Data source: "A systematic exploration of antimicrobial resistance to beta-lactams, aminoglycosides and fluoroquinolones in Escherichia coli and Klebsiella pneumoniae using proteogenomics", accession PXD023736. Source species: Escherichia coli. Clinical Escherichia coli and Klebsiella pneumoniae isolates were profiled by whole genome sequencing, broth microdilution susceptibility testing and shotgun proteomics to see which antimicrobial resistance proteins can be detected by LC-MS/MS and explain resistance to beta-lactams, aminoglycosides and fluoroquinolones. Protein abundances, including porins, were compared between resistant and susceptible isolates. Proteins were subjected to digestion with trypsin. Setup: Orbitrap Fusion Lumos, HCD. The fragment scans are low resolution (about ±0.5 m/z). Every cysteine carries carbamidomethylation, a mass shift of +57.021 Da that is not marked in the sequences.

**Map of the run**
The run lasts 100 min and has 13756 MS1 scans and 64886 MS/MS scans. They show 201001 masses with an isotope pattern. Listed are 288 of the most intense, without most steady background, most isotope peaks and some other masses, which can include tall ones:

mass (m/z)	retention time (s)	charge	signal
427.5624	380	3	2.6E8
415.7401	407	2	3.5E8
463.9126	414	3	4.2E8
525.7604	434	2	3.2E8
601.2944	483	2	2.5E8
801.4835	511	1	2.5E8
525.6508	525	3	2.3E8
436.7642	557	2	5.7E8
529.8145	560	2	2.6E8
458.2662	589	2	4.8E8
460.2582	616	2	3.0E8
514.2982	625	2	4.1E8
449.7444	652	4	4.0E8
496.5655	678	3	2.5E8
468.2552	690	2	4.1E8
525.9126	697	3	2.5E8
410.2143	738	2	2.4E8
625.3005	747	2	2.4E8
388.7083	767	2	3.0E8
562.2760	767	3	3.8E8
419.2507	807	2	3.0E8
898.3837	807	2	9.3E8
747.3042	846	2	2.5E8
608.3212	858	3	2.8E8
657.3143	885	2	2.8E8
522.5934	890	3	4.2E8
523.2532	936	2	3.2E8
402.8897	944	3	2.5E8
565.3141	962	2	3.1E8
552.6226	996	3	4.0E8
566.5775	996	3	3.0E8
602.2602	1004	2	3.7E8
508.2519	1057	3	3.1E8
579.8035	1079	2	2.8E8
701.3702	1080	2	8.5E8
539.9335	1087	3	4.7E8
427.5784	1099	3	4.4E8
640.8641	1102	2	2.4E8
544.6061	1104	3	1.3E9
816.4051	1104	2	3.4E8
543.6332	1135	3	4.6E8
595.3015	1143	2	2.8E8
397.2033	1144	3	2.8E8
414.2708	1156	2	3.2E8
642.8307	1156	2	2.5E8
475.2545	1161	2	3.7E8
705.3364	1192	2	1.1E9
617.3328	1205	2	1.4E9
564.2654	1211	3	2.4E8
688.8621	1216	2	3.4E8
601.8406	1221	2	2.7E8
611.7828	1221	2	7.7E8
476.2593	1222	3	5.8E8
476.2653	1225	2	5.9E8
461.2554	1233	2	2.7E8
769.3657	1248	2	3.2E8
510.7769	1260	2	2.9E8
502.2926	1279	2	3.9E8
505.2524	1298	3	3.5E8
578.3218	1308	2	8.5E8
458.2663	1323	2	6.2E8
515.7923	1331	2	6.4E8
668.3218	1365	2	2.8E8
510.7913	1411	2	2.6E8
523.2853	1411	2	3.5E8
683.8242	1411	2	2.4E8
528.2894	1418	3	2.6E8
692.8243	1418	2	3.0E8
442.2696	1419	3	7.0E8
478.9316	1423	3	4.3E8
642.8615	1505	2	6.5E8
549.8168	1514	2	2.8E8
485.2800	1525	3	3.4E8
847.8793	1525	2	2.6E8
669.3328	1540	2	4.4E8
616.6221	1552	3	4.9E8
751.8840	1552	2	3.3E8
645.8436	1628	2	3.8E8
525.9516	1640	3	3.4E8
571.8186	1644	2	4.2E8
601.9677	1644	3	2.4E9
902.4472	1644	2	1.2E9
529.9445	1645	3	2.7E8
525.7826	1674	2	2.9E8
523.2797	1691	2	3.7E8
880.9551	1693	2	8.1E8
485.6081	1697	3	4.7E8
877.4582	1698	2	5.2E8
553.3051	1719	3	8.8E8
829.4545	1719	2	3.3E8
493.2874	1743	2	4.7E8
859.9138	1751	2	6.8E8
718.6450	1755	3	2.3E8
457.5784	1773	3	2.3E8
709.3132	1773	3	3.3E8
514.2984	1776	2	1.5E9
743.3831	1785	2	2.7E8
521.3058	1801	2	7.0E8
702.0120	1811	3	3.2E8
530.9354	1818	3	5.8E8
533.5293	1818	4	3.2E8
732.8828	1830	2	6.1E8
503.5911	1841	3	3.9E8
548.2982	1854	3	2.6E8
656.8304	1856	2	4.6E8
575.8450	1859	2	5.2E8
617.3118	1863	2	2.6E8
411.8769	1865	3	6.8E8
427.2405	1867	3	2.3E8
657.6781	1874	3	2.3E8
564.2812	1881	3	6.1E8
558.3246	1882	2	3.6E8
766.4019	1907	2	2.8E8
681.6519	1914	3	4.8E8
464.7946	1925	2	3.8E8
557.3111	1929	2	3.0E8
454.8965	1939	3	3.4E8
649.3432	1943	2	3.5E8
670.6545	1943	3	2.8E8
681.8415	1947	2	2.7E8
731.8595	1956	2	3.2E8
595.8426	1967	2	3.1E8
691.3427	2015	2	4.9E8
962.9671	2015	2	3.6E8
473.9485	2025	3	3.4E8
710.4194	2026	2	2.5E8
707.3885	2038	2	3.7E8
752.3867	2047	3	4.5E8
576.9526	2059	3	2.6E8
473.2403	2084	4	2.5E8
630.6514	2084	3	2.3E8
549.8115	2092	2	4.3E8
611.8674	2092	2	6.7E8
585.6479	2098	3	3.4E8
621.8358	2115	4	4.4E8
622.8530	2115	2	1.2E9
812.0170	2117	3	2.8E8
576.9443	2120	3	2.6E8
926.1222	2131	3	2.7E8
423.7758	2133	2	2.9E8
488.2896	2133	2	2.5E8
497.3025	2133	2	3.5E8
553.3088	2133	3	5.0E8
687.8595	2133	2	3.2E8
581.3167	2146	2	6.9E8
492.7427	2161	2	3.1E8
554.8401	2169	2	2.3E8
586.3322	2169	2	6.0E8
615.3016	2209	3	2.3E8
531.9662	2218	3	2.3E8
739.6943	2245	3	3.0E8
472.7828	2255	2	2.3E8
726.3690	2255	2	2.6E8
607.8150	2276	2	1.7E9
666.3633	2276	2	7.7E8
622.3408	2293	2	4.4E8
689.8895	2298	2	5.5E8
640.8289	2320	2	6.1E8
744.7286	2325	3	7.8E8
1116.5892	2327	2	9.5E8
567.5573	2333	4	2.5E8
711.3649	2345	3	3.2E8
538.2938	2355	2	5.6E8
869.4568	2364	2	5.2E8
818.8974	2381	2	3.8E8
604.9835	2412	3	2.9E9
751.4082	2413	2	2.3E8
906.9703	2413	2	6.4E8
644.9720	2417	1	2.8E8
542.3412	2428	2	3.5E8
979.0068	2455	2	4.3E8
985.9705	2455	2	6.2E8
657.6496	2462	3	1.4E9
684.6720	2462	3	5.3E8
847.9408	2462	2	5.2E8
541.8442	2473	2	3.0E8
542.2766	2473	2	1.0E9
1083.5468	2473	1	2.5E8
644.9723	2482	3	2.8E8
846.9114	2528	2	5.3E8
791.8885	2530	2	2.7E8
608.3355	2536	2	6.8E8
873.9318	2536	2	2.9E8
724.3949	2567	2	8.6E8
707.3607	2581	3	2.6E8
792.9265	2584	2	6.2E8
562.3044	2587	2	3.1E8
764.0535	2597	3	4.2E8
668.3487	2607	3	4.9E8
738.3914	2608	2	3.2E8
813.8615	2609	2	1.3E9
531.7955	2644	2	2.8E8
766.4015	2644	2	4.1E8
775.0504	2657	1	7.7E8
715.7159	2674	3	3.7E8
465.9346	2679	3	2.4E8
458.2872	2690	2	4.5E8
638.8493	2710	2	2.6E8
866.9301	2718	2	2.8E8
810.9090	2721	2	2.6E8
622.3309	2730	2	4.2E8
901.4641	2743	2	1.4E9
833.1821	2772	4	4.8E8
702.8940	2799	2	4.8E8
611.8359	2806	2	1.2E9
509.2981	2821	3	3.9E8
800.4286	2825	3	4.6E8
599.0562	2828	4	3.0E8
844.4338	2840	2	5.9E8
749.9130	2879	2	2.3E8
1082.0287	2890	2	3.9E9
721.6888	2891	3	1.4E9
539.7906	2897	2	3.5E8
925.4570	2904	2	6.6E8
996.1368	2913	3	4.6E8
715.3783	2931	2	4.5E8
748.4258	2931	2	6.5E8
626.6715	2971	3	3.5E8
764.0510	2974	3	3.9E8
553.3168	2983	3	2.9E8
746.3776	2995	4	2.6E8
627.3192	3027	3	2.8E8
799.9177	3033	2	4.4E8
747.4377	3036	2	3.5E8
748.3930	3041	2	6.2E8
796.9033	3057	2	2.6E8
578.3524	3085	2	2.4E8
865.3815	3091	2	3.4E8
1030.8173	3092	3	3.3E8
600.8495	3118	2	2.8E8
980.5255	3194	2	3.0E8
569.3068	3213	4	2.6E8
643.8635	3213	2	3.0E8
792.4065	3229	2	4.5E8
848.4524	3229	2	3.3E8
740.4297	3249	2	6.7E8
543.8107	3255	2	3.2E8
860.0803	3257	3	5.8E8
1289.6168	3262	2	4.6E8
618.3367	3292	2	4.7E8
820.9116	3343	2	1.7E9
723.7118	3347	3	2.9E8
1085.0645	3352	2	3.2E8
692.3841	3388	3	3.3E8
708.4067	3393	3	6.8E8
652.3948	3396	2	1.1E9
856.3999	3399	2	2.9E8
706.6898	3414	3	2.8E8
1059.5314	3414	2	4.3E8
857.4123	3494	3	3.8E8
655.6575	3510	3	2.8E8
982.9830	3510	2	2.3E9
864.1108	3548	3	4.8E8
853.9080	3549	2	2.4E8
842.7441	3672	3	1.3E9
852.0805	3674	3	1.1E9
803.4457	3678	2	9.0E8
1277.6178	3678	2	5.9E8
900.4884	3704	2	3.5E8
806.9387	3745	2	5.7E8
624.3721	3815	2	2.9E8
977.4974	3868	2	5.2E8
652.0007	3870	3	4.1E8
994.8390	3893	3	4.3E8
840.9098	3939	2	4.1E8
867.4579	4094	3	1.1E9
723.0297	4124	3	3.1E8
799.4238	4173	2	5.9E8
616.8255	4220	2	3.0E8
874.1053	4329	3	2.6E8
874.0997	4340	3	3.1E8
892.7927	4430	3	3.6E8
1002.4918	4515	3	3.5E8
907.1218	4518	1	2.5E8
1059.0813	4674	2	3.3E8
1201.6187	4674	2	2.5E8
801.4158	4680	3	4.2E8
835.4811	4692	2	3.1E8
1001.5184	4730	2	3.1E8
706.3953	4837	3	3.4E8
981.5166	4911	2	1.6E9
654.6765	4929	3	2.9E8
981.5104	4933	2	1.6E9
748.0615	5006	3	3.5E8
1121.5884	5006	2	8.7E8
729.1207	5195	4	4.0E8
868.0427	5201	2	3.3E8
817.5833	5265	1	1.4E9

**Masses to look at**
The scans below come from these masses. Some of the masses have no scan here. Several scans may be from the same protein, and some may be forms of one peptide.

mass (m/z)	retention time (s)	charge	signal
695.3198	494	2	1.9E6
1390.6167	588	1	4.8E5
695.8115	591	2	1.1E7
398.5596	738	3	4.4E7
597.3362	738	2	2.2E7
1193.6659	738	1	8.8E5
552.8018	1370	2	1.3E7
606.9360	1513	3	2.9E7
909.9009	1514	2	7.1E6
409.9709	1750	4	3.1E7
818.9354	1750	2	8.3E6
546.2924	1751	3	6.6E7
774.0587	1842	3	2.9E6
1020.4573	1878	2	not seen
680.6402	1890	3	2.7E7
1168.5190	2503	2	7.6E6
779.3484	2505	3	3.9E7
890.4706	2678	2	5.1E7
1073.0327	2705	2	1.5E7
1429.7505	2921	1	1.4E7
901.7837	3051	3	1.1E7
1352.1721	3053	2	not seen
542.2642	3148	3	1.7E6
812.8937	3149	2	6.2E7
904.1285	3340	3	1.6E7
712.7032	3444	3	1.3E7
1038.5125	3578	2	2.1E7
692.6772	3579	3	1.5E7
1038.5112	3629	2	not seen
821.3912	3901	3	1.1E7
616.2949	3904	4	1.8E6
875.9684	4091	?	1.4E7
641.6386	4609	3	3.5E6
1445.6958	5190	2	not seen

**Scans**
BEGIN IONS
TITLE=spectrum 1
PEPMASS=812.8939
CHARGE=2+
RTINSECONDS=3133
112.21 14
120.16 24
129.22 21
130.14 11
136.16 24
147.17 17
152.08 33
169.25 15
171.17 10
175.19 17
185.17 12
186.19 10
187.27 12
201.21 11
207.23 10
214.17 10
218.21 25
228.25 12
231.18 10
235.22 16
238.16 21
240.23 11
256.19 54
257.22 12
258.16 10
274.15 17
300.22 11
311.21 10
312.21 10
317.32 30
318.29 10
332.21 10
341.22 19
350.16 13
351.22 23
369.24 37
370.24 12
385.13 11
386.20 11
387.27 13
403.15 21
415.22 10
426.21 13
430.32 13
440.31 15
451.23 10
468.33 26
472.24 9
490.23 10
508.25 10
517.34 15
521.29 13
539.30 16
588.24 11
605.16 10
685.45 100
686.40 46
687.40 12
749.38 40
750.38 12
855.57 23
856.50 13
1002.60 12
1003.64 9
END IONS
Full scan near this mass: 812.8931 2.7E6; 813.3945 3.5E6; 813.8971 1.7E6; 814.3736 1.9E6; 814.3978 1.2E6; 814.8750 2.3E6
Proposed peptides:
  DGTM(+15.99)SDFGIPASIVAK (99%)
From: Inducible lysine decarboxylase (cadA, P0A9H4)
Peak labels: 685.45 -> y7 | 256.19 -> b3-H2O | 686.40 -> y7 isotope | 317.32 -> y3 | 218.21 -> y2 | 120.16 -> imm F | 855.57 -> y9 | 403.15 -> b4-H2O | 147.17 -> y1 | 274.15 -> b3 | 517.34 -> y5 | 856.50 -> y9 isotope | 430.32 -> y4 | 1002.60 -> y10 | 300.22 -> y3-NH3 | 490.23 -> b5-H2O | 605.16 -> b6-H2O | 508.25 -> b5 | 1003.64 -> y10 isotope

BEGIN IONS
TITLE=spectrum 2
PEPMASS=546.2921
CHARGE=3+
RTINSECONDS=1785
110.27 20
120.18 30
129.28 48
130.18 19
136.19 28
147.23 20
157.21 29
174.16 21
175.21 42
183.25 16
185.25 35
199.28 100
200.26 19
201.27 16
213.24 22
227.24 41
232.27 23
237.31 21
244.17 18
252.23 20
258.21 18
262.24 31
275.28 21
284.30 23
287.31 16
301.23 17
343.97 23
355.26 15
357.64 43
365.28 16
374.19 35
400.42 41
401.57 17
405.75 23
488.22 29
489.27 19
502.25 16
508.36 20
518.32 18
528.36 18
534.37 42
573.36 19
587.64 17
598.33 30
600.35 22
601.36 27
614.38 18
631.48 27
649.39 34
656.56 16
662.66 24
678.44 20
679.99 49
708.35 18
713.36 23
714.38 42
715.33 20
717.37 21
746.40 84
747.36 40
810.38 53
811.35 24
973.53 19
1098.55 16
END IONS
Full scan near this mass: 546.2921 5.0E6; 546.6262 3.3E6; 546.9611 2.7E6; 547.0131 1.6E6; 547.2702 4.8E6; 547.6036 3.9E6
Proposed peptides:
  LIVHHNLPDLM(+15.99)YR (99%)
From: Inducible lysine decarboxylase (cadA, P0A9H4)
Peak labels: 199.28 -> a2 | 810.38 -> y6 | 357.64 -> b6²⁺ | 714.38 -> b6 | 175.21 -> y1 | 227.24 -> b2 | 598.33 -> y4 | 136.19 -> imm Y | 811.35 -> y6 isotope | 232.27 -> b4²⁺ | 713.36 -> y5 | 600.35 -> b5 | 715.33 -> b6 isotope | 656.56 -> y10²⁺

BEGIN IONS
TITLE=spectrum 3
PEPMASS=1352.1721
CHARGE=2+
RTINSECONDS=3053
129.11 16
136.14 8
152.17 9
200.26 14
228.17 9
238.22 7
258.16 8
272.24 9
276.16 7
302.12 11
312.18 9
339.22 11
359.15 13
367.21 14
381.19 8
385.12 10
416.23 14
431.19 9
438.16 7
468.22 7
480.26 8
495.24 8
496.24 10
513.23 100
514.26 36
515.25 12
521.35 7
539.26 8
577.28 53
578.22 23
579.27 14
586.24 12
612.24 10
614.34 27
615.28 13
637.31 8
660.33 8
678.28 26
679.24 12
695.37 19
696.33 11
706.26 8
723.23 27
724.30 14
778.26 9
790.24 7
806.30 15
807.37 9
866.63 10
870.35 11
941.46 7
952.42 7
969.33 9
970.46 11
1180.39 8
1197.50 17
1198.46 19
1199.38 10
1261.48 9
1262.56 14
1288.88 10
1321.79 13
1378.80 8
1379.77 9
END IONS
Proposed peptides:
  NIDNEHM(+15.99)YLDPIKVTLLTPGM(+15.99)EK (90%)
From: Inducible lysine decarboxylase (cadA, P0A9H4)
Peak labels: 577.28 -> y5 | 723.23 -> b6 | 678.28 -> y6 | 578.22 -> y5 isotope | 695.37 -> a6 | 129.11 -> y1-H2O | 724.30 -> b6 isotope | 200.26 -> a2 | 679.24 -> y6 isotope | 586.24 -> b5 | 870.35 -> b7 | 228.17 -> b2 | 1261.48 -> b10 | 660.33 -> y6-H2O | 136.14 -> imm Y | 706.26 -> b6-NH3 | 480.26 -> y4 | 258.16 -> y2-H2O | 276.16 -> y2

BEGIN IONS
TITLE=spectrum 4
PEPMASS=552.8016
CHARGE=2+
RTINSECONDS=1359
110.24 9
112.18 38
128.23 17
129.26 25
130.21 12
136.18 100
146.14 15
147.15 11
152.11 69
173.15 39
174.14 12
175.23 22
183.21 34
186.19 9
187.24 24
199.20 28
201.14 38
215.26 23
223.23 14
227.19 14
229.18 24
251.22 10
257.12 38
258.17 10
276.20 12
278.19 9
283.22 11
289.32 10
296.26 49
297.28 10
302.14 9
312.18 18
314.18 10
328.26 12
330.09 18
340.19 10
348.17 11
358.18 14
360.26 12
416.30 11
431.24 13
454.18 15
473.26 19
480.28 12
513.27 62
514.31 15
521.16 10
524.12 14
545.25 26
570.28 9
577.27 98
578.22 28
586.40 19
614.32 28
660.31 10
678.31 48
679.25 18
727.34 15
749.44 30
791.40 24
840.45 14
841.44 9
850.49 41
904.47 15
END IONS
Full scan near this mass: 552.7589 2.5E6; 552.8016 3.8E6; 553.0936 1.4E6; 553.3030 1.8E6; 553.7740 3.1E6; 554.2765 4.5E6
Compared with scan 3, this peptide measures about 1598.74 Da lighter. Shared peaks include that scan's y2, y4, y5 and y6.
Proposed peptides:
  VTLLTPGM(+15.99)EK (99%)
From: Inducible lysine decarboxylase (cadA, P0A9H4)
Peak labels: 577.27 -> y5 | 296.26 -> b3-H2O | 678.31 -> y6 | 173.15 -> a2 | 201.14 -> b2 | 183.21 -> b2-H2O | 578.22 -> y5 isotope | 791.40 -> y7 | 679.25 -> y6 isotope | 904.47 -> y8 | 480.28 -> y4 | 276.20 -> y2 | 660.31 -> y6-H2O | 314.18 -> b3 | 289.32 -> y5²⁺

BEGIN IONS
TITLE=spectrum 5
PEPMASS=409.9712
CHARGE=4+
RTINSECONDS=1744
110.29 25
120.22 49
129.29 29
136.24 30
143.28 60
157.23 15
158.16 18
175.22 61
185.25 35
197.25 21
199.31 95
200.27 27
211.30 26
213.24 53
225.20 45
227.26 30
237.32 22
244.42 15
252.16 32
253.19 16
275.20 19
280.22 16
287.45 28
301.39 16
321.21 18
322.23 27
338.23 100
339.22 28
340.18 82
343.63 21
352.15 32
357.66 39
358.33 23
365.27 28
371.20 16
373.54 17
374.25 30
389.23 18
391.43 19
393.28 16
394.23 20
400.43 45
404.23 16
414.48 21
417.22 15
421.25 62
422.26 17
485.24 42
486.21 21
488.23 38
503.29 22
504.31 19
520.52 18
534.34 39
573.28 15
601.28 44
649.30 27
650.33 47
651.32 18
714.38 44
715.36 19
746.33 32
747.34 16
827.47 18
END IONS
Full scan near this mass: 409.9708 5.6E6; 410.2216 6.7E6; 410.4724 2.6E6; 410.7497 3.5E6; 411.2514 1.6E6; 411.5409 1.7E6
The same neutral mass as scan 2, at another charge. Recurring here: scan 2's b2, b6, b6²⁺ and y1.
Proposed peptides:
  LIVHHNLPDLM(+15.99)YR (99%)
From: Inducible lysine decarboxylase (cadA, P0A9H4)
Peak labels: 338.23 -> y2 | 199.31 -> a2 | 175.22 -> y1 | 650.33 -> b11²⁺ | 714.38 -> b6 | 485.24 -> y3 | 357.66 -> b6²⁺ | 136.24 -> imm Y | 227.26 -> b2 | 414.48 -> b7²⁺ | 715.36 -> b6 isotope | 321.21 -> y2-NH3 | 520.52 -> b9²⁺ | 827.47 -> b7 | 158.16 -> y1-NH3

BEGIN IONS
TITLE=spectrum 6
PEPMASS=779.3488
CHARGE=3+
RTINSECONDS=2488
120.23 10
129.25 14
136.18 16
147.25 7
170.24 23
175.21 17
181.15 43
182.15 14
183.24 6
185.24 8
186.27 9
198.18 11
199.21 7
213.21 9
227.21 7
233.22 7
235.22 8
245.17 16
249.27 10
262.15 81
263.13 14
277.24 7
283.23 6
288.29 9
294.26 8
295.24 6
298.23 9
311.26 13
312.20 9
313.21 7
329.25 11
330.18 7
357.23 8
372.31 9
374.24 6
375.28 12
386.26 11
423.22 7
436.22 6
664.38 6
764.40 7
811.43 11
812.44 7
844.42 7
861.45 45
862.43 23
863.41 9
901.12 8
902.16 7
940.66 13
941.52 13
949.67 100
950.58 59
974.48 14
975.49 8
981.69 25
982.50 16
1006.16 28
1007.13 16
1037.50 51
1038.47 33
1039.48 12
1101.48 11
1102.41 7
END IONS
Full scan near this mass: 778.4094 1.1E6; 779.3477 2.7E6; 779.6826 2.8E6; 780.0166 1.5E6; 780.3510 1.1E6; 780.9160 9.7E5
Proposed peptides:
  NM(+15.99)LPSLYREDPEFYENM(+15.99)R (90%)
From: Inducible lysine decarboxylase (cadA, P0A9H4)
Peak labels: 262.15 -> b2 | 1037.50 -> y16²⁺ | 981.69 -> y15²⁺ | 175.21 -> y1 | 136.18 -> imm Y | 245.17 -> b2-NH3 | 974.48 -> b8-NH3 | 375.28 -> b3 | 1101.48 -> y8 | 120.23 -> imm F | 975.49 -> b8-NH3 isotope | 357.23 -> b3-H2O | 1102.41 -> y8 isotope | 436.22 -> y3 | 664.38 -> y10-H2O²⁺ | 283.23 -> y4²⁺

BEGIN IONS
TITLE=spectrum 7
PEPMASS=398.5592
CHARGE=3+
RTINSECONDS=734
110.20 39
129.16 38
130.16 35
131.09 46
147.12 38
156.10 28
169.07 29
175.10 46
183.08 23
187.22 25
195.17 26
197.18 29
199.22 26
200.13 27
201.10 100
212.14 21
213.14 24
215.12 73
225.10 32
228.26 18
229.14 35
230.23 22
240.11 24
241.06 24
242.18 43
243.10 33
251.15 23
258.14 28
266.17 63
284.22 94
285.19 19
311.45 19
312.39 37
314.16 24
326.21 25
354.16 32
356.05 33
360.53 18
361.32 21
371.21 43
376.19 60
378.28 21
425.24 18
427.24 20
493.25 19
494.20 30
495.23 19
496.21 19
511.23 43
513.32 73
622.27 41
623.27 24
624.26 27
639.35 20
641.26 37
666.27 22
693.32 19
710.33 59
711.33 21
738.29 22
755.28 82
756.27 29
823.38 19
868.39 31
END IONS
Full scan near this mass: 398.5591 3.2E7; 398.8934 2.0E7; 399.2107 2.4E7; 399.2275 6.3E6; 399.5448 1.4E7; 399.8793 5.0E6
Proposed peptides:
  IQELAQNIHK (99%)
From: Inducible lysine decarboxylase (cadA, P0A9H4)
Peak labels: 284.22 -> y2 | 266.17 -> y2-H2O | 710.33 -> y6 | 242.18 -> b2 | 511.23 -> y4 | 371.21 -> b3 | 110.20 -> imm H | 129.16 -> y1-H2O | 147.12 -> y1 | 356.05 -> y6²⁺ | 199.22 -> y3²⁺ | 711.33 -> y6 isotope | 639.35 -> y5 | 823.38 -> y7

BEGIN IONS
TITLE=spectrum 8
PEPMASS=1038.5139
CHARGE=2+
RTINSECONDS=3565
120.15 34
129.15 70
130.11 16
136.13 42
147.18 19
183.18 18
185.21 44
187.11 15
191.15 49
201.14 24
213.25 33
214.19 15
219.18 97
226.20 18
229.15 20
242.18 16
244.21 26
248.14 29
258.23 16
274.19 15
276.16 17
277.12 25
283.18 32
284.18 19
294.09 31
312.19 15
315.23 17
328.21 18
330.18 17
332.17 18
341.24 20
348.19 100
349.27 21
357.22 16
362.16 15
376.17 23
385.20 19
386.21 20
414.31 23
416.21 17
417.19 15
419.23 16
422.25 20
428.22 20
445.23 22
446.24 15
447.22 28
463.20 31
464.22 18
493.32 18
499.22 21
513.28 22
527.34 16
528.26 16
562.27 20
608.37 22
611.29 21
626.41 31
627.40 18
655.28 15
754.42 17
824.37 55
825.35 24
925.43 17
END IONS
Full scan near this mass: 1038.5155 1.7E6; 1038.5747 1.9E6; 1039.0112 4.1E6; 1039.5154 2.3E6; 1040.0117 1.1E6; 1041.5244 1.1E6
Proposed peptides:
  AFEVLPTM(+15.99)VM(+15.99)TPYAAFQK (90%)
From: Inducible lysine decarboxylase (cadA, P0A9H4)
Peak labels: 348.19 -> b3 | 219.18 -> b2 | 129.15 -> y1-H2O | 824.37 -> y7 | 191.15 -> a2 | 136.13 -> imm Y | 120.15 -> imm F | 447.22 -> b4 | 201.14 -> b2-H2O | 825.35 -> y7 isotope | 422.25 -> y3 | 147.18 -> y1 | 493.32 -> y4 | 330.18 -> b3-H2O | 925.43 -> y8 | 419.23 -> a4 | 258.23 -> y2-NH3

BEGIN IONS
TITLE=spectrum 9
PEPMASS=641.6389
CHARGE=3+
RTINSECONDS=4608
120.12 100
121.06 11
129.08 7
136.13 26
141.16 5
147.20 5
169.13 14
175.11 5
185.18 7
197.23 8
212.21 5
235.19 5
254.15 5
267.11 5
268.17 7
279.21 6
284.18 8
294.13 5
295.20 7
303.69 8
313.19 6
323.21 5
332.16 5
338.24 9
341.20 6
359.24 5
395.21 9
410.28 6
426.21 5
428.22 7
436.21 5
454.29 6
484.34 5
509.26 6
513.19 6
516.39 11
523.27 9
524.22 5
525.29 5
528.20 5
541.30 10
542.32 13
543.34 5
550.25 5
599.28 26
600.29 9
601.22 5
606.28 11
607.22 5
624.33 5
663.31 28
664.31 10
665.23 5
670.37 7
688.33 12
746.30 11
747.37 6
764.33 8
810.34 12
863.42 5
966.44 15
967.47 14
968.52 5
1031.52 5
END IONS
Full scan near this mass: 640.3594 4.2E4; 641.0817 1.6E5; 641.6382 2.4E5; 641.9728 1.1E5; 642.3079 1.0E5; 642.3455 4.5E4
Proposed peptides:
  SPVGSLFYDFFGPNTM(+15.99)K (99%)
From: Inducible lysine decarboxylase (cadA, P0A9H4)
Peak labels: 120.12 -> imm F | 663.31 -> y6 | 136.13 -> imm Y | 966.44 -> b9 | 810.34 -> y7 | 688.33 -> b7 | 606.28 -> y5 | 541.30 -> b6 | 664.31 -> y6 isotope | 523.27 -> b6-H2O | 395.21 -> y3 | 303.69 -> y5²⁺ | 284.18 -> b3 | 129.08 -> y1-H2O | 185.18 -> b2 | 428.22 -> b5 | 670.37 -> b7-H2O | 341.20 -> b4 | 509.26 -> y4 | 410.28 -> b5-H2O | 313.19 -> a4 | 426.21 -> b8²⁺ | 607.22 -> y5 isotope | 294.13 -> y2 | 332.16 -> y6²⁺ | 323.21 -> b4-H2O | 147.20 -> y1

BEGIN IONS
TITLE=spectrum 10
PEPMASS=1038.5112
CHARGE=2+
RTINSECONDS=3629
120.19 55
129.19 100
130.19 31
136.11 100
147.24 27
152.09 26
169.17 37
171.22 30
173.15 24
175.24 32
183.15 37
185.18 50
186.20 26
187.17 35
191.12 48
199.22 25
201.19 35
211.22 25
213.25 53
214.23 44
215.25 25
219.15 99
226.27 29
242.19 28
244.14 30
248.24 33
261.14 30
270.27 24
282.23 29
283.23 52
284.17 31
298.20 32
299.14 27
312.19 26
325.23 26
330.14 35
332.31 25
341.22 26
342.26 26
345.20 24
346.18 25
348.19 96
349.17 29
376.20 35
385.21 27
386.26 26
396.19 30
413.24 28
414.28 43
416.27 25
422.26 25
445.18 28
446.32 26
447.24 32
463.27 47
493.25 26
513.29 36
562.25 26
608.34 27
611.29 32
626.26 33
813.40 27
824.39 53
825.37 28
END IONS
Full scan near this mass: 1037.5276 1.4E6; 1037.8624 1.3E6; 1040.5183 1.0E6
Same precursor as scan 8. Shared peaks include scan 8's b2, b3, b4, y1, y3, y4 and y7.
Proposed peptides:
  AFEVLPTM(+15.99)VM(+15.99)TPYAAFQK (90%)
From: Inducible lysine decarboxylase (cadA, P0A9H4)
Peak labels: 129.19 -> y1-H2O | 136.11 -> imm Y | 219.15 -> b2 | 348.19 -> b3 | 120.19 -> imm F | 824.39 -> y7 | 191.12 -> a2 | 330.14 -> b3-H2O | 201.19 -> b2-H2O | 447.24 -> b4 | 825.37 -> y7 isotope | 147.24 -> y1 | 493.25 -> y4 | 422.26 -> y3

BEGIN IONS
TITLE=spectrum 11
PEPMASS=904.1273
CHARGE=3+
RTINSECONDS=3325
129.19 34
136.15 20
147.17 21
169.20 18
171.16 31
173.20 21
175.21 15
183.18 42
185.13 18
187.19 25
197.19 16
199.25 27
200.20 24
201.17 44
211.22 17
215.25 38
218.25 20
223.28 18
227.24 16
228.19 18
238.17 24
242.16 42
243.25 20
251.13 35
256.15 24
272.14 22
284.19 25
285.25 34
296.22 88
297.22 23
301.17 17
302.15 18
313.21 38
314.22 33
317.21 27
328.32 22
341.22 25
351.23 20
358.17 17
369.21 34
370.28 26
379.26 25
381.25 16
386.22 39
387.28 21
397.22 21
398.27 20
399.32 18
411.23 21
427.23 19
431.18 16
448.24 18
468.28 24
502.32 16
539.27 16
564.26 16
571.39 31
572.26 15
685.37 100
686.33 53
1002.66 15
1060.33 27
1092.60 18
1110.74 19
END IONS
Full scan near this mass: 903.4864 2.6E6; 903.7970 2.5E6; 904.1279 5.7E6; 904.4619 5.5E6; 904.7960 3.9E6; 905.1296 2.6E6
Compared with scan 1, this peptide measures about 1085.59 Da heavier. The peaks in common include scan 1's y1, y2, y3, y7 and y10.
Proposed peptides:
  VTLLTPGM(+15.99)EKDGTM(+15.99)SDFGIPASIVAK (90%)
From: Inducible lysine decarboxylase (cadA, P0A9H4)
Peak labels: 685.37 -> y7 | 296.22 -> b3-H2O | 686.33 -> y7 isotope | 201.17 -> b2 | 183.18 -> b2-H2O | 129.19 -> y1-H2O | 317.21 -> y3 | 173.20 -> a2 | 147.17 -> y1 | 218.25 -> y2 | 427.23 -> b4 | 1002.66 -> y10

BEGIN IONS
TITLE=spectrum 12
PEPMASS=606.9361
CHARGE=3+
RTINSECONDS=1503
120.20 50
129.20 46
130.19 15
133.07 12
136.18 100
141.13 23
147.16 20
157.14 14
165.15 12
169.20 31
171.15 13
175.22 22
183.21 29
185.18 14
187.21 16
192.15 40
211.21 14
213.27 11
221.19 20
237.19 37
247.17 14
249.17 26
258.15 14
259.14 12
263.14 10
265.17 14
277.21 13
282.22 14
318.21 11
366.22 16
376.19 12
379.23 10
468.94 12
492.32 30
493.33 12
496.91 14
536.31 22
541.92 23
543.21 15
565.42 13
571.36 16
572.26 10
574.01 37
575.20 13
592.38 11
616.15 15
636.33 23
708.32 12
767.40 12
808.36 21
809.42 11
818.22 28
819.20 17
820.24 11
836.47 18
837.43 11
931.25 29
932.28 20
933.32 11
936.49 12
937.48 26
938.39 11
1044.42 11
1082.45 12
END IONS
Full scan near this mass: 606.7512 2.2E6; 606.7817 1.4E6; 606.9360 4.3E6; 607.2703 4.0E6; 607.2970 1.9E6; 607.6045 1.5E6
Proposed peptides:
  YTFCTPGHM(+15.99)GGTAFQK (99%)
From: Inducible lysine decarboxylase (cadA, P0A9H4)
Peak labels: 136.18 -> imm Y | 120.20 -> imm F | 129.20 -> y1-H2O | 237.19 -> a2 | 574.01 -> y11²⁺ | 147.16 -> y1 | 265.17 -> b2 | 496.91 -> y9²⁺ | 258.15 -> y2-NH3 | 247.17 -> b2-H2O or y4²⁺ | 708.32 -> y7

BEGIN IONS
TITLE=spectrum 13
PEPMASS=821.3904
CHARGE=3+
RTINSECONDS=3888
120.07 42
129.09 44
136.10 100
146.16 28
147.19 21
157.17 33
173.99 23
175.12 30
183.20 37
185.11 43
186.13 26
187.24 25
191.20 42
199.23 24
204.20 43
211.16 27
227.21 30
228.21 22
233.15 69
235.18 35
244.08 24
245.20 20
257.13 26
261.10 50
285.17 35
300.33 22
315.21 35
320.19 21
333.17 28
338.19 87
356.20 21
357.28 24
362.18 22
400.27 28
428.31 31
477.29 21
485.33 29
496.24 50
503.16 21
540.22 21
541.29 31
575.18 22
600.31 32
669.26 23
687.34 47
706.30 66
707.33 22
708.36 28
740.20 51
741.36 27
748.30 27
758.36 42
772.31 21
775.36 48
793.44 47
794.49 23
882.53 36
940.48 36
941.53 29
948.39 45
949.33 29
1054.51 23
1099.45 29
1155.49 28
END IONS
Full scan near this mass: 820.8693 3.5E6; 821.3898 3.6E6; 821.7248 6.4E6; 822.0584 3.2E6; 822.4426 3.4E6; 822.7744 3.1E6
Proposed peptides:
  SIHFDSAW(+3.99)VPYTNFSPIYEGK (90%)
From: Inducible lysine decarboxylase (cadA, P0A9H4)
Peak labels: 136.10 -> imm Y | 338.19 -> b3 | 706.30 -> y6 | 496.24 -> y4 | 793.44 -> y7 | 687.34 -> b6 | 948.39 -> b8 | 129.09 -> y1-H2O | 204.20 -> y2 | 758.36 -> b7 | 120.07 -> imm F | 940.48 -> y8 | 600.31 -> b5 | 485.33 -> b4 | 949.33 -> b8 isotope | 708.36 -> y12²⁺ | 1155.49 -> y10 | 333.17 -> y3 | 669.26 -> b6-H2O | 1054.51 -> y9 | 794.49 -> y7 isotope | 707.33 -> y6 isotope | 320.19 -> b3-H2O

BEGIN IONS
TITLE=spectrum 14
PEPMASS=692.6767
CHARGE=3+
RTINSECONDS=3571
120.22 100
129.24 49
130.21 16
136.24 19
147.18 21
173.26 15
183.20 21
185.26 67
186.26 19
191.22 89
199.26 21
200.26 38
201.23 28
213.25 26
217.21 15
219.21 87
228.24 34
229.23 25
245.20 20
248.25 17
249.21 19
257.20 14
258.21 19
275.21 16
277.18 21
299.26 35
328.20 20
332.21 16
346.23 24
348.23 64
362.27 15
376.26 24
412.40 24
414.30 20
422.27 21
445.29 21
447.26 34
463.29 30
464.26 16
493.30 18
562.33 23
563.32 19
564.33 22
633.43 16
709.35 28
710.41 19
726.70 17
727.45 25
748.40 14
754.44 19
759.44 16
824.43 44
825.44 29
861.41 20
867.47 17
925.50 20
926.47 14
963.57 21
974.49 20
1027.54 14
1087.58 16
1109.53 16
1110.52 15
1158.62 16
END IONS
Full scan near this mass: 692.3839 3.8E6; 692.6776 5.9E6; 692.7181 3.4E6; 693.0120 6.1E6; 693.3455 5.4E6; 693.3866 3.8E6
Same neutral mass as scan 10, in a different charge state. Shared peaks include that scan's b2, b3, b4, y1, y3, y4 and y7.
Proposed peptides:
  AFEVLPTM(+15.99)VM(+15.99)TPYAAFQK (99%)
From: Inducible lysine decarboxylase (cadA, P0A9H4)
Peak labels: 120.22 -> imm F | 191.22 -> a2 | 219.21 -> b2 | 348.23 -> b3 | 129.24 -> y1-H2O | 824.43 -> y7 | 447.26 -> b4 | 463.29 -> y8²⁺ | 825.44 -> y7 isotope | 727.45 -> y6 | 564.33 -> y5 | 422.27 -> y3 | 147.18 -> y1 | 925.50 -> y8 | 136.24 -> imm Y | 258.21 -> y2-NH3 | 493.30 -> y4 | 275.21 -> y2 | 257.20 -> y2-H2O | 926.47 -> y8 isotope

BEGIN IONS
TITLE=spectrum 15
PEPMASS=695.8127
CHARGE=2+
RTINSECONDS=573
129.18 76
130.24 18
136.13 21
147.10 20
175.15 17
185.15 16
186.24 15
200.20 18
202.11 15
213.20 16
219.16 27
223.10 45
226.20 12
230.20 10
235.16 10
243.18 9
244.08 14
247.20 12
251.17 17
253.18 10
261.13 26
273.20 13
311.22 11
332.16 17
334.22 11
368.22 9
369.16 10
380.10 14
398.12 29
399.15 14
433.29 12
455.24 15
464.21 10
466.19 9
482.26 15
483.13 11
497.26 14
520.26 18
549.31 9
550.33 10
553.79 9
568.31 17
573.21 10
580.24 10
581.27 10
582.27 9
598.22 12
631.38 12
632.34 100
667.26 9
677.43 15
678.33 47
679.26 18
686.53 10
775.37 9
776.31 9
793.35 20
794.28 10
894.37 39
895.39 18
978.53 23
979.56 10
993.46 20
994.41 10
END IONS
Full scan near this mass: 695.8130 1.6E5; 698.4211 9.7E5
Proposed peptides:
  SYM(+15.99)VTN(+0.98)GTSTANK (95%)
From: Inducible lysine decarboxylase (cadA, P0A9H4)
Peak labels: 129.18 -> y1-H2O | 678.33 -> y7 | 223.10 -> a2 | 894.37 -> y9 | 398.12 -> b3 | 261.13 -> y2 | 136.13 -> imm Y | 147.10 -> y1 | 793.35 -> y8 | 993.46 -> y10 | 679.26 -> y7 isotope | 520.26 -> y5 | 895.39 -> y9 isotope | 332.16 -> y3 | 251.17 -> b2 | 497.26 -> b4 or y10²⁺ | 380.10 -> b3-H2O | 244.08 -> y2-NH3 | 433.29 -> y4 | 598.22 -> b5 | 311.22 -> y6²⁺ | 580.24 -> b5-H2O | 794.28 -> y8 isotope | 994.41 -> y10 isotope | 775.37 -> y8-H2O

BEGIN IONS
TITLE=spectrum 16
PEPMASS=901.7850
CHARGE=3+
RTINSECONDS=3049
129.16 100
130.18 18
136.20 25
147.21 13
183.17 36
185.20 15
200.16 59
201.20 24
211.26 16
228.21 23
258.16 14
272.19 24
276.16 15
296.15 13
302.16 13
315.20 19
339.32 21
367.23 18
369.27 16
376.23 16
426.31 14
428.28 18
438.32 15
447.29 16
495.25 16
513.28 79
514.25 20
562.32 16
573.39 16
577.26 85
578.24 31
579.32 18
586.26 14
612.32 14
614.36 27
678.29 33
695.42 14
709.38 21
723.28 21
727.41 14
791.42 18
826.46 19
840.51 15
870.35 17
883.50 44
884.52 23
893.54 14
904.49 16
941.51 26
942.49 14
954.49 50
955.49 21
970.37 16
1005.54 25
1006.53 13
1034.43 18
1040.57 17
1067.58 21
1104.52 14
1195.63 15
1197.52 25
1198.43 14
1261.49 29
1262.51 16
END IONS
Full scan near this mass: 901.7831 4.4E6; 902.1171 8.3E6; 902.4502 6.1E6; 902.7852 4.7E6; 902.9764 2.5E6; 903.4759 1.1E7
The same neutral mass as scan 3, in a different charge state and at about the same time. Shared peaks include scan 3's b2, b5, b6, b7, b10, y2, y5 and y6.
Proposed peptides:
  NIDNEHM(+15.99)YLDPIKVTLLTPGM(+15.99)EK (98%)
From: Inducible lysine decarboxylase (cadA, P0A9H4)
Peak labels: 129.16 -> y1-H2O | 577.26 -> y5 | 200.16 -> a2 | 678.29 -> y6 | 578.24 -> y5 isotope | 1261.49 -> b10 | 1005.54 -> y9 | 136.20 -> imm Y | 228.21 -> b2 | 723.28 -> b6 | 315.20 -> a3 | 791.42 -> y7 | 870.35 -> b7 | 1262.51 -> b10 isotope | 904.49 -> y8 | 276.16 -> y2 | 1104.52 -> y10 | 586.26 -> b5 | 727.41 -> b12-H2O²⁺ | 612.32 -> y16³⁺ | 258.16 -> y2-H2O | 147.21 -> y1 | 1006.53 -> y9 isotope

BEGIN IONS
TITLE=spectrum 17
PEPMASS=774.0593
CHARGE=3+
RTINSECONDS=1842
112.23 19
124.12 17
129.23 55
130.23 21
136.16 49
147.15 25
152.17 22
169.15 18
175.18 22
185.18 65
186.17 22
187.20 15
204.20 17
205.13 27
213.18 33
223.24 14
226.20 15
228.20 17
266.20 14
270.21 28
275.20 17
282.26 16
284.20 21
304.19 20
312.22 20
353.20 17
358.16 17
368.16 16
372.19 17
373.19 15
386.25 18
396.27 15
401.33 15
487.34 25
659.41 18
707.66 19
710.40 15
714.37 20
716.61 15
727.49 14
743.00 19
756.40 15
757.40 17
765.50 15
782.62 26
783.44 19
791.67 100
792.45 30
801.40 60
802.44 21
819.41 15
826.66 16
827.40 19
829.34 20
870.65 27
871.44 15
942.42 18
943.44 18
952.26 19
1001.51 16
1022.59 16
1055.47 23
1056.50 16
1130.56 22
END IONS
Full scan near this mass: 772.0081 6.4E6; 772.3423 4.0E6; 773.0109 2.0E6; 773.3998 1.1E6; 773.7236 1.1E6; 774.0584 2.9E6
Proposed peptides:
  IVGM(+15.99)YSAPAGSTILIDRNCHK isolated at M+1 (99%)
From: Inducible lysine decarboxylase (cadA, P0A9H4)
Peak labels: 791.67 -> y14²⁺ | 185.18 -> a2 | 129.23 -> y1-H2O | 136.16 -> imm Y | 213.18 -> b2 | 270.21 -> b3 | 870.65 -> y16²⁺ | 147.15 -> y1 | 1055.47 -> y8 | 284.20 -> y2 | 714.37 -> y5 | 829.34 -> y6 | 952.26 -> y17²⁺ | 827.40 -> y15²⁺ | 743.00 -> y13²⁺ | 707.66 -> y12²⁺ | 942.42 -> y7 | 1056.50 -> y8 isotope | 710.40 -> a7 | 266.20 -> y2-H2O

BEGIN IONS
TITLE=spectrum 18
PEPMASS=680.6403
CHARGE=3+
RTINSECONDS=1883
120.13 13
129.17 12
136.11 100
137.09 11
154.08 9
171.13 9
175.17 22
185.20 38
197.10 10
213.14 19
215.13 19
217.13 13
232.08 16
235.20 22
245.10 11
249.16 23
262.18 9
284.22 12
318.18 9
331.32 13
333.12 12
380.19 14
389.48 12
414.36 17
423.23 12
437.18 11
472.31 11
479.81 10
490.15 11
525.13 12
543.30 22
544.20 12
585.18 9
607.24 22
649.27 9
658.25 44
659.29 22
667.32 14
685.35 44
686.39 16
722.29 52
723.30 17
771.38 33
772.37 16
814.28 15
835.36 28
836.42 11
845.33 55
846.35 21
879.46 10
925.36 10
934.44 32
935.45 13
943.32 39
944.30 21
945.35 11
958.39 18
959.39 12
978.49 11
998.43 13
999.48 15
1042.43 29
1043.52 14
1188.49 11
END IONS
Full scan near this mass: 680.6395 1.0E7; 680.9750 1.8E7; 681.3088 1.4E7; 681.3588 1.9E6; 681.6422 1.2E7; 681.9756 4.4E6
Proposed peptides:
  ELHGM(+15.99)TEEVYLDEM(+15.99)VGR (99%)
From: Inducible lysine decarboxylase (cadA, P0A9H4)
Peak labels: 136.11 -> imm Y | 722.29 -> y6 | 685.35 -> b6 | 943.32 -> b8 | 1042.43 -> b9 | 835.36 -> y7 | 175.17 -> y1 | 607.24 -> y5 | 944.30 -> b8 isotope | 215.13 -> a2 or y2-NH3 | 723.30 -> y6 isotope | 686.39 -> b6 isotope | 232.08 -> y2 | 814.28 -> b7 | 380.19 -> b3 | 667.32 -> b6-H2O | 1043.52 -> b9 isotope | 998.43 -> y8 | 331.32 -> y3 | 437.18 -> b4 | 472.31 -> b8²⁺ | 836.42 -> y7 isotope | 925.36 -> b8-H2O

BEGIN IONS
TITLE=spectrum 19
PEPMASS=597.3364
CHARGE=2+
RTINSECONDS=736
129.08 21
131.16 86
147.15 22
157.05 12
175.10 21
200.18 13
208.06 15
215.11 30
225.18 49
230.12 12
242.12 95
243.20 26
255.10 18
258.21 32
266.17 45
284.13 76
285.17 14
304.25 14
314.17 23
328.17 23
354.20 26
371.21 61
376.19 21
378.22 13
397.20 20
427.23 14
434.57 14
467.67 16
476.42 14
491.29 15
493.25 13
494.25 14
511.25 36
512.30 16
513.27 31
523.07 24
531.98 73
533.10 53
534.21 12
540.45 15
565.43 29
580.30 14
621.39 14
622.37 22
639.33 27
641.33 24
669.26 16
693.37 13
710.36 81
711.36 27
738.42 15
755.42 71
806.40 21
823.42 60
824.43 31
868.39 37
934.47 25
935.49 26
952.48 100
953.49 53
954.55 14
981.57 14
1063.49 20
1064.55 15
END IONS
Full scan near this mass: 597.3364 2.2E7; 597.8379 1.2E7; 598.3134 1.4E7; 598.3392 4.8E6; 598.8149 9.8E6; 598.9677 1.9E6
The same neutral mass as scan 7, in a different charge state and at about the same time. Recurring here: that scan's b2, b3, y1, y2, y4, y5, y6 and y7.
Proposed peptides:
  IQELAQNIHK (99%)
From: Inducible lysine decarboxylase (cadA, P0A9H4)
Peak labels: 952.48 -> y8 | 242.12 -> b2 | 710.36 -> y6 | 284.13 -> y2 | 371.21 -> b3 | 823.42 -> y7 | 953.49 -> y8 isotope | 225.18 -> b2-NH3 | 266.17 -> y2-H2O | 511.25 -> y4 | 824.43 -> y7 isotope | 639.33 -> y5 | 711.36 -> y6 isotope | 354.20 -> b3-NH3 | 935.49 -> y8-NH3 | 934.47 -> y8-H2O | 147.15 -> y1 | 129.08 -> y1-H2O | 806.40 -> y7-NH3 | 1063.49 -> y9-NH3 | 397.20 -> y3 | 512.30 -> y4 isotope | 1064.55 -> y9-NH3 isotope | 494.25 -> y4-NH3 | 493.25 -> y4-H2O | 693.37 -> y6-NH3

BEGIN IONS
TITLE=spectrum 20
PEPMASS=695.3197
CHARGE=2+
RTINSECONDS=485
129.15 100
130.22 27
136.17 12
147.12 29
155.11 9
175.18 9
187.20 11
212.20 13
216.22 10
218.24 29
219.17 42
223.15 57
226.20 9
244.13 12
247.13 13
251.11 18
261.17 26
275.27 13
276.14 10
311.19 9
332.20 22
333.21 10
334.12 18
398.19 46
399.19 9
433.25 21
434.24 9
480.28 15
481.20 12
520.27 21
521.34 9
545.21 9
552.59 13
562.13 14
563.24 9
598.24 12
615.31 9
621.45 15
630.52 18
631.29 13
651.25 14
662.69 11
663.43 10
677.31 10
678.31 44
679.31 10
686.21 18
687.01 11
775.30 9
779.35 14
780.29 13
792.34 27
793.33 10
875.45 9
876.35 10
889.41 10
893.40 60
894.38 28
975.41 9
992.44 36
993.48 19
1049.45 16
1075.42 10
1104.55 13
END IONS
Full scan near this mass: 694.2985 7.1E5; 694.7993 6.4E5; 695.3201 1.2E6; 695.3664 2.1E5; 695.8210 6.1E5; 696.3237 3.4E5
Compared with scan 15, this peptide measures about 0.99 Da lighter. Recurring here: scan 15's b5, y1, y2, y3, y4, y5, y6²⁺ and y7.
Proposed peptides:
  SYM(+15.99)VTNGTSTANK (99%)
From: Inducible lysine decarboxylase (cadA, P0A9H4)
Peak labels: 129.15 -> y1-H2O | 893.40 -> y9 | 223.15 -> a2 | 398.19 -> b3 | 678.31 -> y7 | 992.44 -> y10 | 147.12 -> y1 | 894.38 -> y9 isotope | 792.34 -> y8 | 261.17 -> y2 | 332.20 -> y3 | 520.27 -> y5 | 433.25 -> y4 | 993.48 -> y10 isotope | 251.11 -> b2 | 686.21 -> precursor-H2O²⁺ | 621.45 -> y6 | 136.17 -> imm Y | 598.24 -> b5 | 244.13 -> y2-NH3 | 793.33 -> y8 isotope | 679.31 -> y7 isotope | 521.34 -> y5 isotope | 875.45 -> y9-H2O | 399.19 -> b3 isotope | 311.19 -> y6²⁺

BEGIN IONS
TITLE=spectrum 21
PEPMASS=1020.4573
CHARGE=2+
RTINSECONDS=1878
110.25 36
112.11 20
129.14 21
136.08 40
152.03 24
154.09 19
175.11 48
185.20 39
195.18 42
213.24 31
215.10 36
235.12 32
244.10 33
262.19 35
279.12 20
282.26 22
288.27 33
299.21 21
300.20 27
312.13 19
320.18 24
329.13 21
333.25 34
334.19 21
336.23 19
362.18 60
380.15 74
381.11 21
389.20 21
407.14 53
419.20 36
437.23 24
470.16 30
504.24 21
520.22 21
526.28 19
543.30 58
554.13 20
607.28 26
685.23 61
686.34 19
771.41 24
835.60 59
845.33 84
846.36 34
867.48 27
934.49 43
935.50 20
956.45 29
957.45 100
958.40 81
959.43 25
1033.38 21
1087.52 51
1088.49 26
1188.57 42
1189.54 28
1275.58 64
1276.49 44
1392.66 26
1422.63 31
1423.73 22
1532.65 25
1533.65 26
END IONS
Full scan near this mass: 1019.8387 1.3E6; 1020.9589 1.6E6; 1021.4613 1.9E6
The same neutral mass as scan 18, at another charge and at about the same time. Recurring here: that scan's b3, b4, b6, y1, y5 and y7.
Proposed peptides:
  ELHGM(+15.99)TEEVYLDEM(+15.99)VGR (85%)
From: Inducible lysine decarboxylase (cadA, P0A9H4)
Peak labels: 380.15 -> b3 | 685.23 -> b6 | 362.18 -> b3-H2O | 835.60 -> y7 | 175.11 -> y1 | 136.08 -> imm Y | 215.10 -> a2 | 110.25 -> imm H | 419.20 -> b4-H2O | 607.28 -> y5 | 437.23 -> b4 | 381.11 -> b3 isotope | 686.34 -> b6 isotope

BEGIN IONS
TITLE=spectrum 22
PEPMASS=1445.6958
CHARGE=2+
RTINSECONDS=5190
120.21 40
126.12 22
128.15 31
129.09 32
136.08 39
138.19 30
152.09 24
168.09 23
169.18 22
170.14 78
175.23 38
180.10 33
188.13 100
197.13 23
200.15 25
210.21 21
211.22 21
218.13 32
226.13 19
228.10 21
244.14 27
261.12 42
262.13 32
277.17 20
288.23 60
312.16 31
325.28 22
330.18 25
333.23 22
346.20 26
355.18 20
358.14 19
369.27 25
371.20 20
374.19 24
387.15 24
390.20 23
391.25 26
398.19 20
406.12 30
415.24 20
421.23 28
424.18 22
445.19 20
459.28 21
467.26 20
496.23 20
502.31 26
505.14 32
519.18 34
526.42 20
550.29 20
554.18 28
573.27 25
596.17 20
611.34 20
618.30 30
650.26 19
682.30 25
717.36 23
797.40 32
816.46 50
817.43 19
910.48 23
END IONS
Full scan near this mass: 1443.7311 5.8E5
Proposed peptides:
  M(+15.99)NENLPLYAFANTYSTLDVSLNDLR (90%)
From: Inducible lysine decarboxylase (cadA, P0A9H4)
Peak labels: 288.23 -> y2 | 816.46 -> y7 | 136.08 -> imm Y | 175.23 -> y1 | 505.14 -> b4 | 618.30 -> b5 | 244.14 -> b2-H2O | 391.25 -> b3 | 374.19 -> b3-NH3 | 717.36 -> y6 | 817.43 -> y7 isotope

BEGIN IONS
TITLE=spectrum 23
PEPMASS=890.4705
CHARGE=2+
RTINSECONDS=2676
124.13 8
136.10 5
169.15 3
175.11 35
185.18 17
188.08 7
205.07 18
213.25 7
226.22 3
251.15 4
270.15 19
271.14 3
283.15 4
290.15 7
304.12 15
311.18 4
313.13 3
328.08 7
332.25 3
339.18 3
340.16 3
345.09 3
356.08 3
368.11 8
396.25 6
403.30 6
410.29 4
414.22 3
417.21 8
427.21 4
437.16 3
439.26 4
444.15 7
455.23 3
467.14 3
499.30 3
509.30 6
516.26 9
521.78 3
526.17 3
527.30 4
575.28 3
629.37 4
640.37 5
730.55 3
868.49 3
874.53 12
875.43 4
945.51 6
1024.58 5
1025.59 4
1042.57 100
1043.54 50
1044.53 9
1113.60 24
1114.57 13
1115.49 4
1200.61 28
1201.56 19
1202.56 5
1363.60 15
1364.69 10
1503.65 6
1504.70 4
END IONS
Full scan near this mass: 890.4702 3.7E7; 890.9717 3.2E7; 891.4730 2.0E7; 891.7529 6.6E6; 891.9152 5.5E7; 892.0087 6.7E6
Proposed peptides:
  IVGM(+15.99)YSAPAGSTILIDR (99%)
From: Inducible lysine decarboxylase (cadA, P0A9H4)
Peak labels: 1042.57 -> y10 | 1043.54 -> y10 isotope | 175.11 -> y1 | 1200.61 -> y12 | 1113.60 -> y11 | 1201.56 -> y12 isotope | 270.15 -> b3 | 185.18 -> a2 | 1363.60 -> y13 | 1114.57 -> y11 isotope | 874.53 -> y8 | 1364.69 -> y13 isotope | 516.26 -> y4 | 417.21 -> b4 | 213.25 -> b2 | 290.15 -> y2 | 403.30 -> y3 | 136.10 -> imm Y | 1024.58 -> y10-H2O | 875.43 -> y8 isotope | 629.37 -> y5 | 499.30 -> y4-NH3 | 521.78 -> y10²⁺ | 730.55 -> y6

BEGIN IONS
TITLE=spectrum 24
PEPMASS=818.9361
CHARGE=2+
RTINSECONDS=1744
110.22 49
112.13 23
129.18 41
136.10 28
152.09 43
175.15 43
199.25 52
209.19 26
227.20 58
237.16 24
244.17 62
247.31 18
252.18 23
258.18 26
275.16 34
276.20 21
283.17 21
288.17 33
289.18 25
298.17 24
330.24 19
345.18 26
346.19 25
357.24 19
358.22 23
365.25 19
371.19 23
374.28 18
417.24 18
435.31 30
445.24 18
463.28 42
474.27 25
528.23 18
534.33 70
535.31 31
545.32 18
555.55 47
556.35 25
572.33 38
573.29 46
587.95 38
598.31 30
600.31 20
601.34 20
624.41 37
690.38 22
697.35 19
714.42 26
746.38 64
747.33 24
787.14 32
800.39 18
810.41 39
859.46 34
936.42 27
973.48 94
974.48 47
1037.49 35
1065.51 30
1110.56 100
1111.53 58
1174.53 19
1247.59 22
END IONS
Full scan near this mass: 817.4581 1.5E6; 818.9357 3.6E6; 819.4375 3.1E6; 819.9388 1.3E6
Same neutral mass as scan 5, in a different charge state and at about the same time. Shared peaks include scan 5's b2, b6 and y1.
Proposed peptides:
  LIVHHNLPDLM(+15.99)YR (99%)
From: Inducible lysine decarboxylase (cadA, P0A9H4)
Peak labels: 227.20 -> b2 | 199.25 -> a2 | 110.22 -> imm H | 175.15 -> y1 | 463.28 -> b4 | 810.41 -> y6 | 587.95 -> y9²⁺ | 1037.49 -> y8 | 435.31 -> a4 | 598.31 -> y4 | 136.10 -> imm Y | 714.42 -> b6 | 209.19 -> b2-H2O | 298.17 -> a3 | 600.31 -> b5 | 1174.53 -> y9 | 445.24 -> b4-H2O

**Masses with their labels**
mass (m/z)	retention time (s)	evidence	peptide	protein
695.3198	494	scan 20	SYM(+15.99)VTNGTSTANK	cadA
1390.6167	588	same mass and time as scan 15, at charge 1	SYM(+15.99)VTN(+0.98)GTSTANK	cadA
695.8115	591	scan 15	SYM(+15.99)VTN(+0.98)GTSTANK	cadA
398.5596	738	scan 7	IQELAQNIHK	cadA
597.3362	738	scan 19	IQELAQNIHK	cadA
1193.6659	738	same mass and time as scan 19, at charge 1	IQELAQNIHK	cadA
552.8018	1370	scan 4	VTLLTPGM(+15.99)EK	cadA
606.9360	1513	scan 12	YTFCTPGHM(+15.99)GGTAFQK	cadA
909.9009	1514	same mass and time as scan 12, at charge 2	YTFCTPGHM(+15.99)GGTAFQK	cadA
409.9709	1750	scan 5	LIVHHNLPDLM(+15.99)YR	cadA
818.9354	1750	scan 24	LIVHHNLPDLM(+15.99)YR	cadA
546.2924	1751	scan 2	LIVHHNLPDLM(+15.99)YR	cadA
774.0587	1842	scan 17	IVGM(+15.99)YSAPAGSTILIDRNCHK isolated at M+1	cadA
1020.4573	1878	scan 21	ELHGM(+15.99)TEEVYLDEM(+15.99)VGR	cadA
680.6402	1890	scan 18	ELHGM(+15.99)TEEVYLDEM(+15.99)VGR	cadA
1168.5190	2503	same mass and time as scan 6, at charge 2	NM(+15.99)LPSLYREDPEFYENM(+15.99)R	cadA
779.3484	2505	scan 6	NM(+15.99)LPSLYREDPEFYENM(+15.99)R	cadA
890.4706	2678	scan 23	IVGM(+15.99)YSAPAGSTILIDR	cadA
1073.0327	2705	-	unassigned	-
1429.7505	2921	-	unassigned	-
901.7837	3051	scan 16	NIDNEHM(+15.99)YLDPIKVTLLTPGM(+15.99)EK	cadA
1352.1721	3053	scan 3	NIDNEHM(+15.99)YLDPIKVTLLTPGM(+15.99)EK	cadA
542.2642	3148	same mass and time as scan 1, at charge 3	DGTM(+15.99)SDFGIPASIVAK	cadA
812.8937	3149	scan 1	DGTM(+15.99)SDFGIPASIVAK	cadA
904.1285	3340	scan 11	VTLLTPGM(+15.99)EKDGTM(+15.99)SDFGIPASIVAK	cadA
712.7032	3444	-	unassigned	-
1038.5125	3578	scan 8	AFEVLPTM(+15.99)VM(+15.99)TPYAAFQK	cadA
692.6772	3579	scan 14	AFEVLPTM(+15.99)VM(+15.99)TPYAAFQK	cadA
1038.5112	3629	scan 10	AFEVLPTM(+15.99)VM(+15.99)TPYAAFQK	cadA
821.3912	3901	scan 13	SIHFDSAW(+3.99)VPYTNFSPIYEGK	cadA
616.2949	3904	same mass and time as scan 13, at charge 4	SIHFDSAW(+3.99)VPYTNFSPIYEGK	cadA
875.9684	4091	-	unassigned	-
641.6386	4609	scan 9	SPVGSLFYDFFGPNTM(+15.99)K	cadA
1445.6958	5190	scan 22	M(+15.99)NENLPLYAFANTYSTLDVSLNDLR	cadA

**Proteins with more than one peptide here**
- Scans 1, 2, 3, 4, 5, 6, 7, 8, 9, 10, 11, 12, 13, 14, 15, 16, 17, 18, 19, 20, 21, 22, 23 and 24: 16 peptides of Inducible lysine decarboxylase (cadA, P0A9H4). These scans cover residues 73-97, 145-177, 213-246, 326-346, 478-516 and 568-643 of its 715 residues.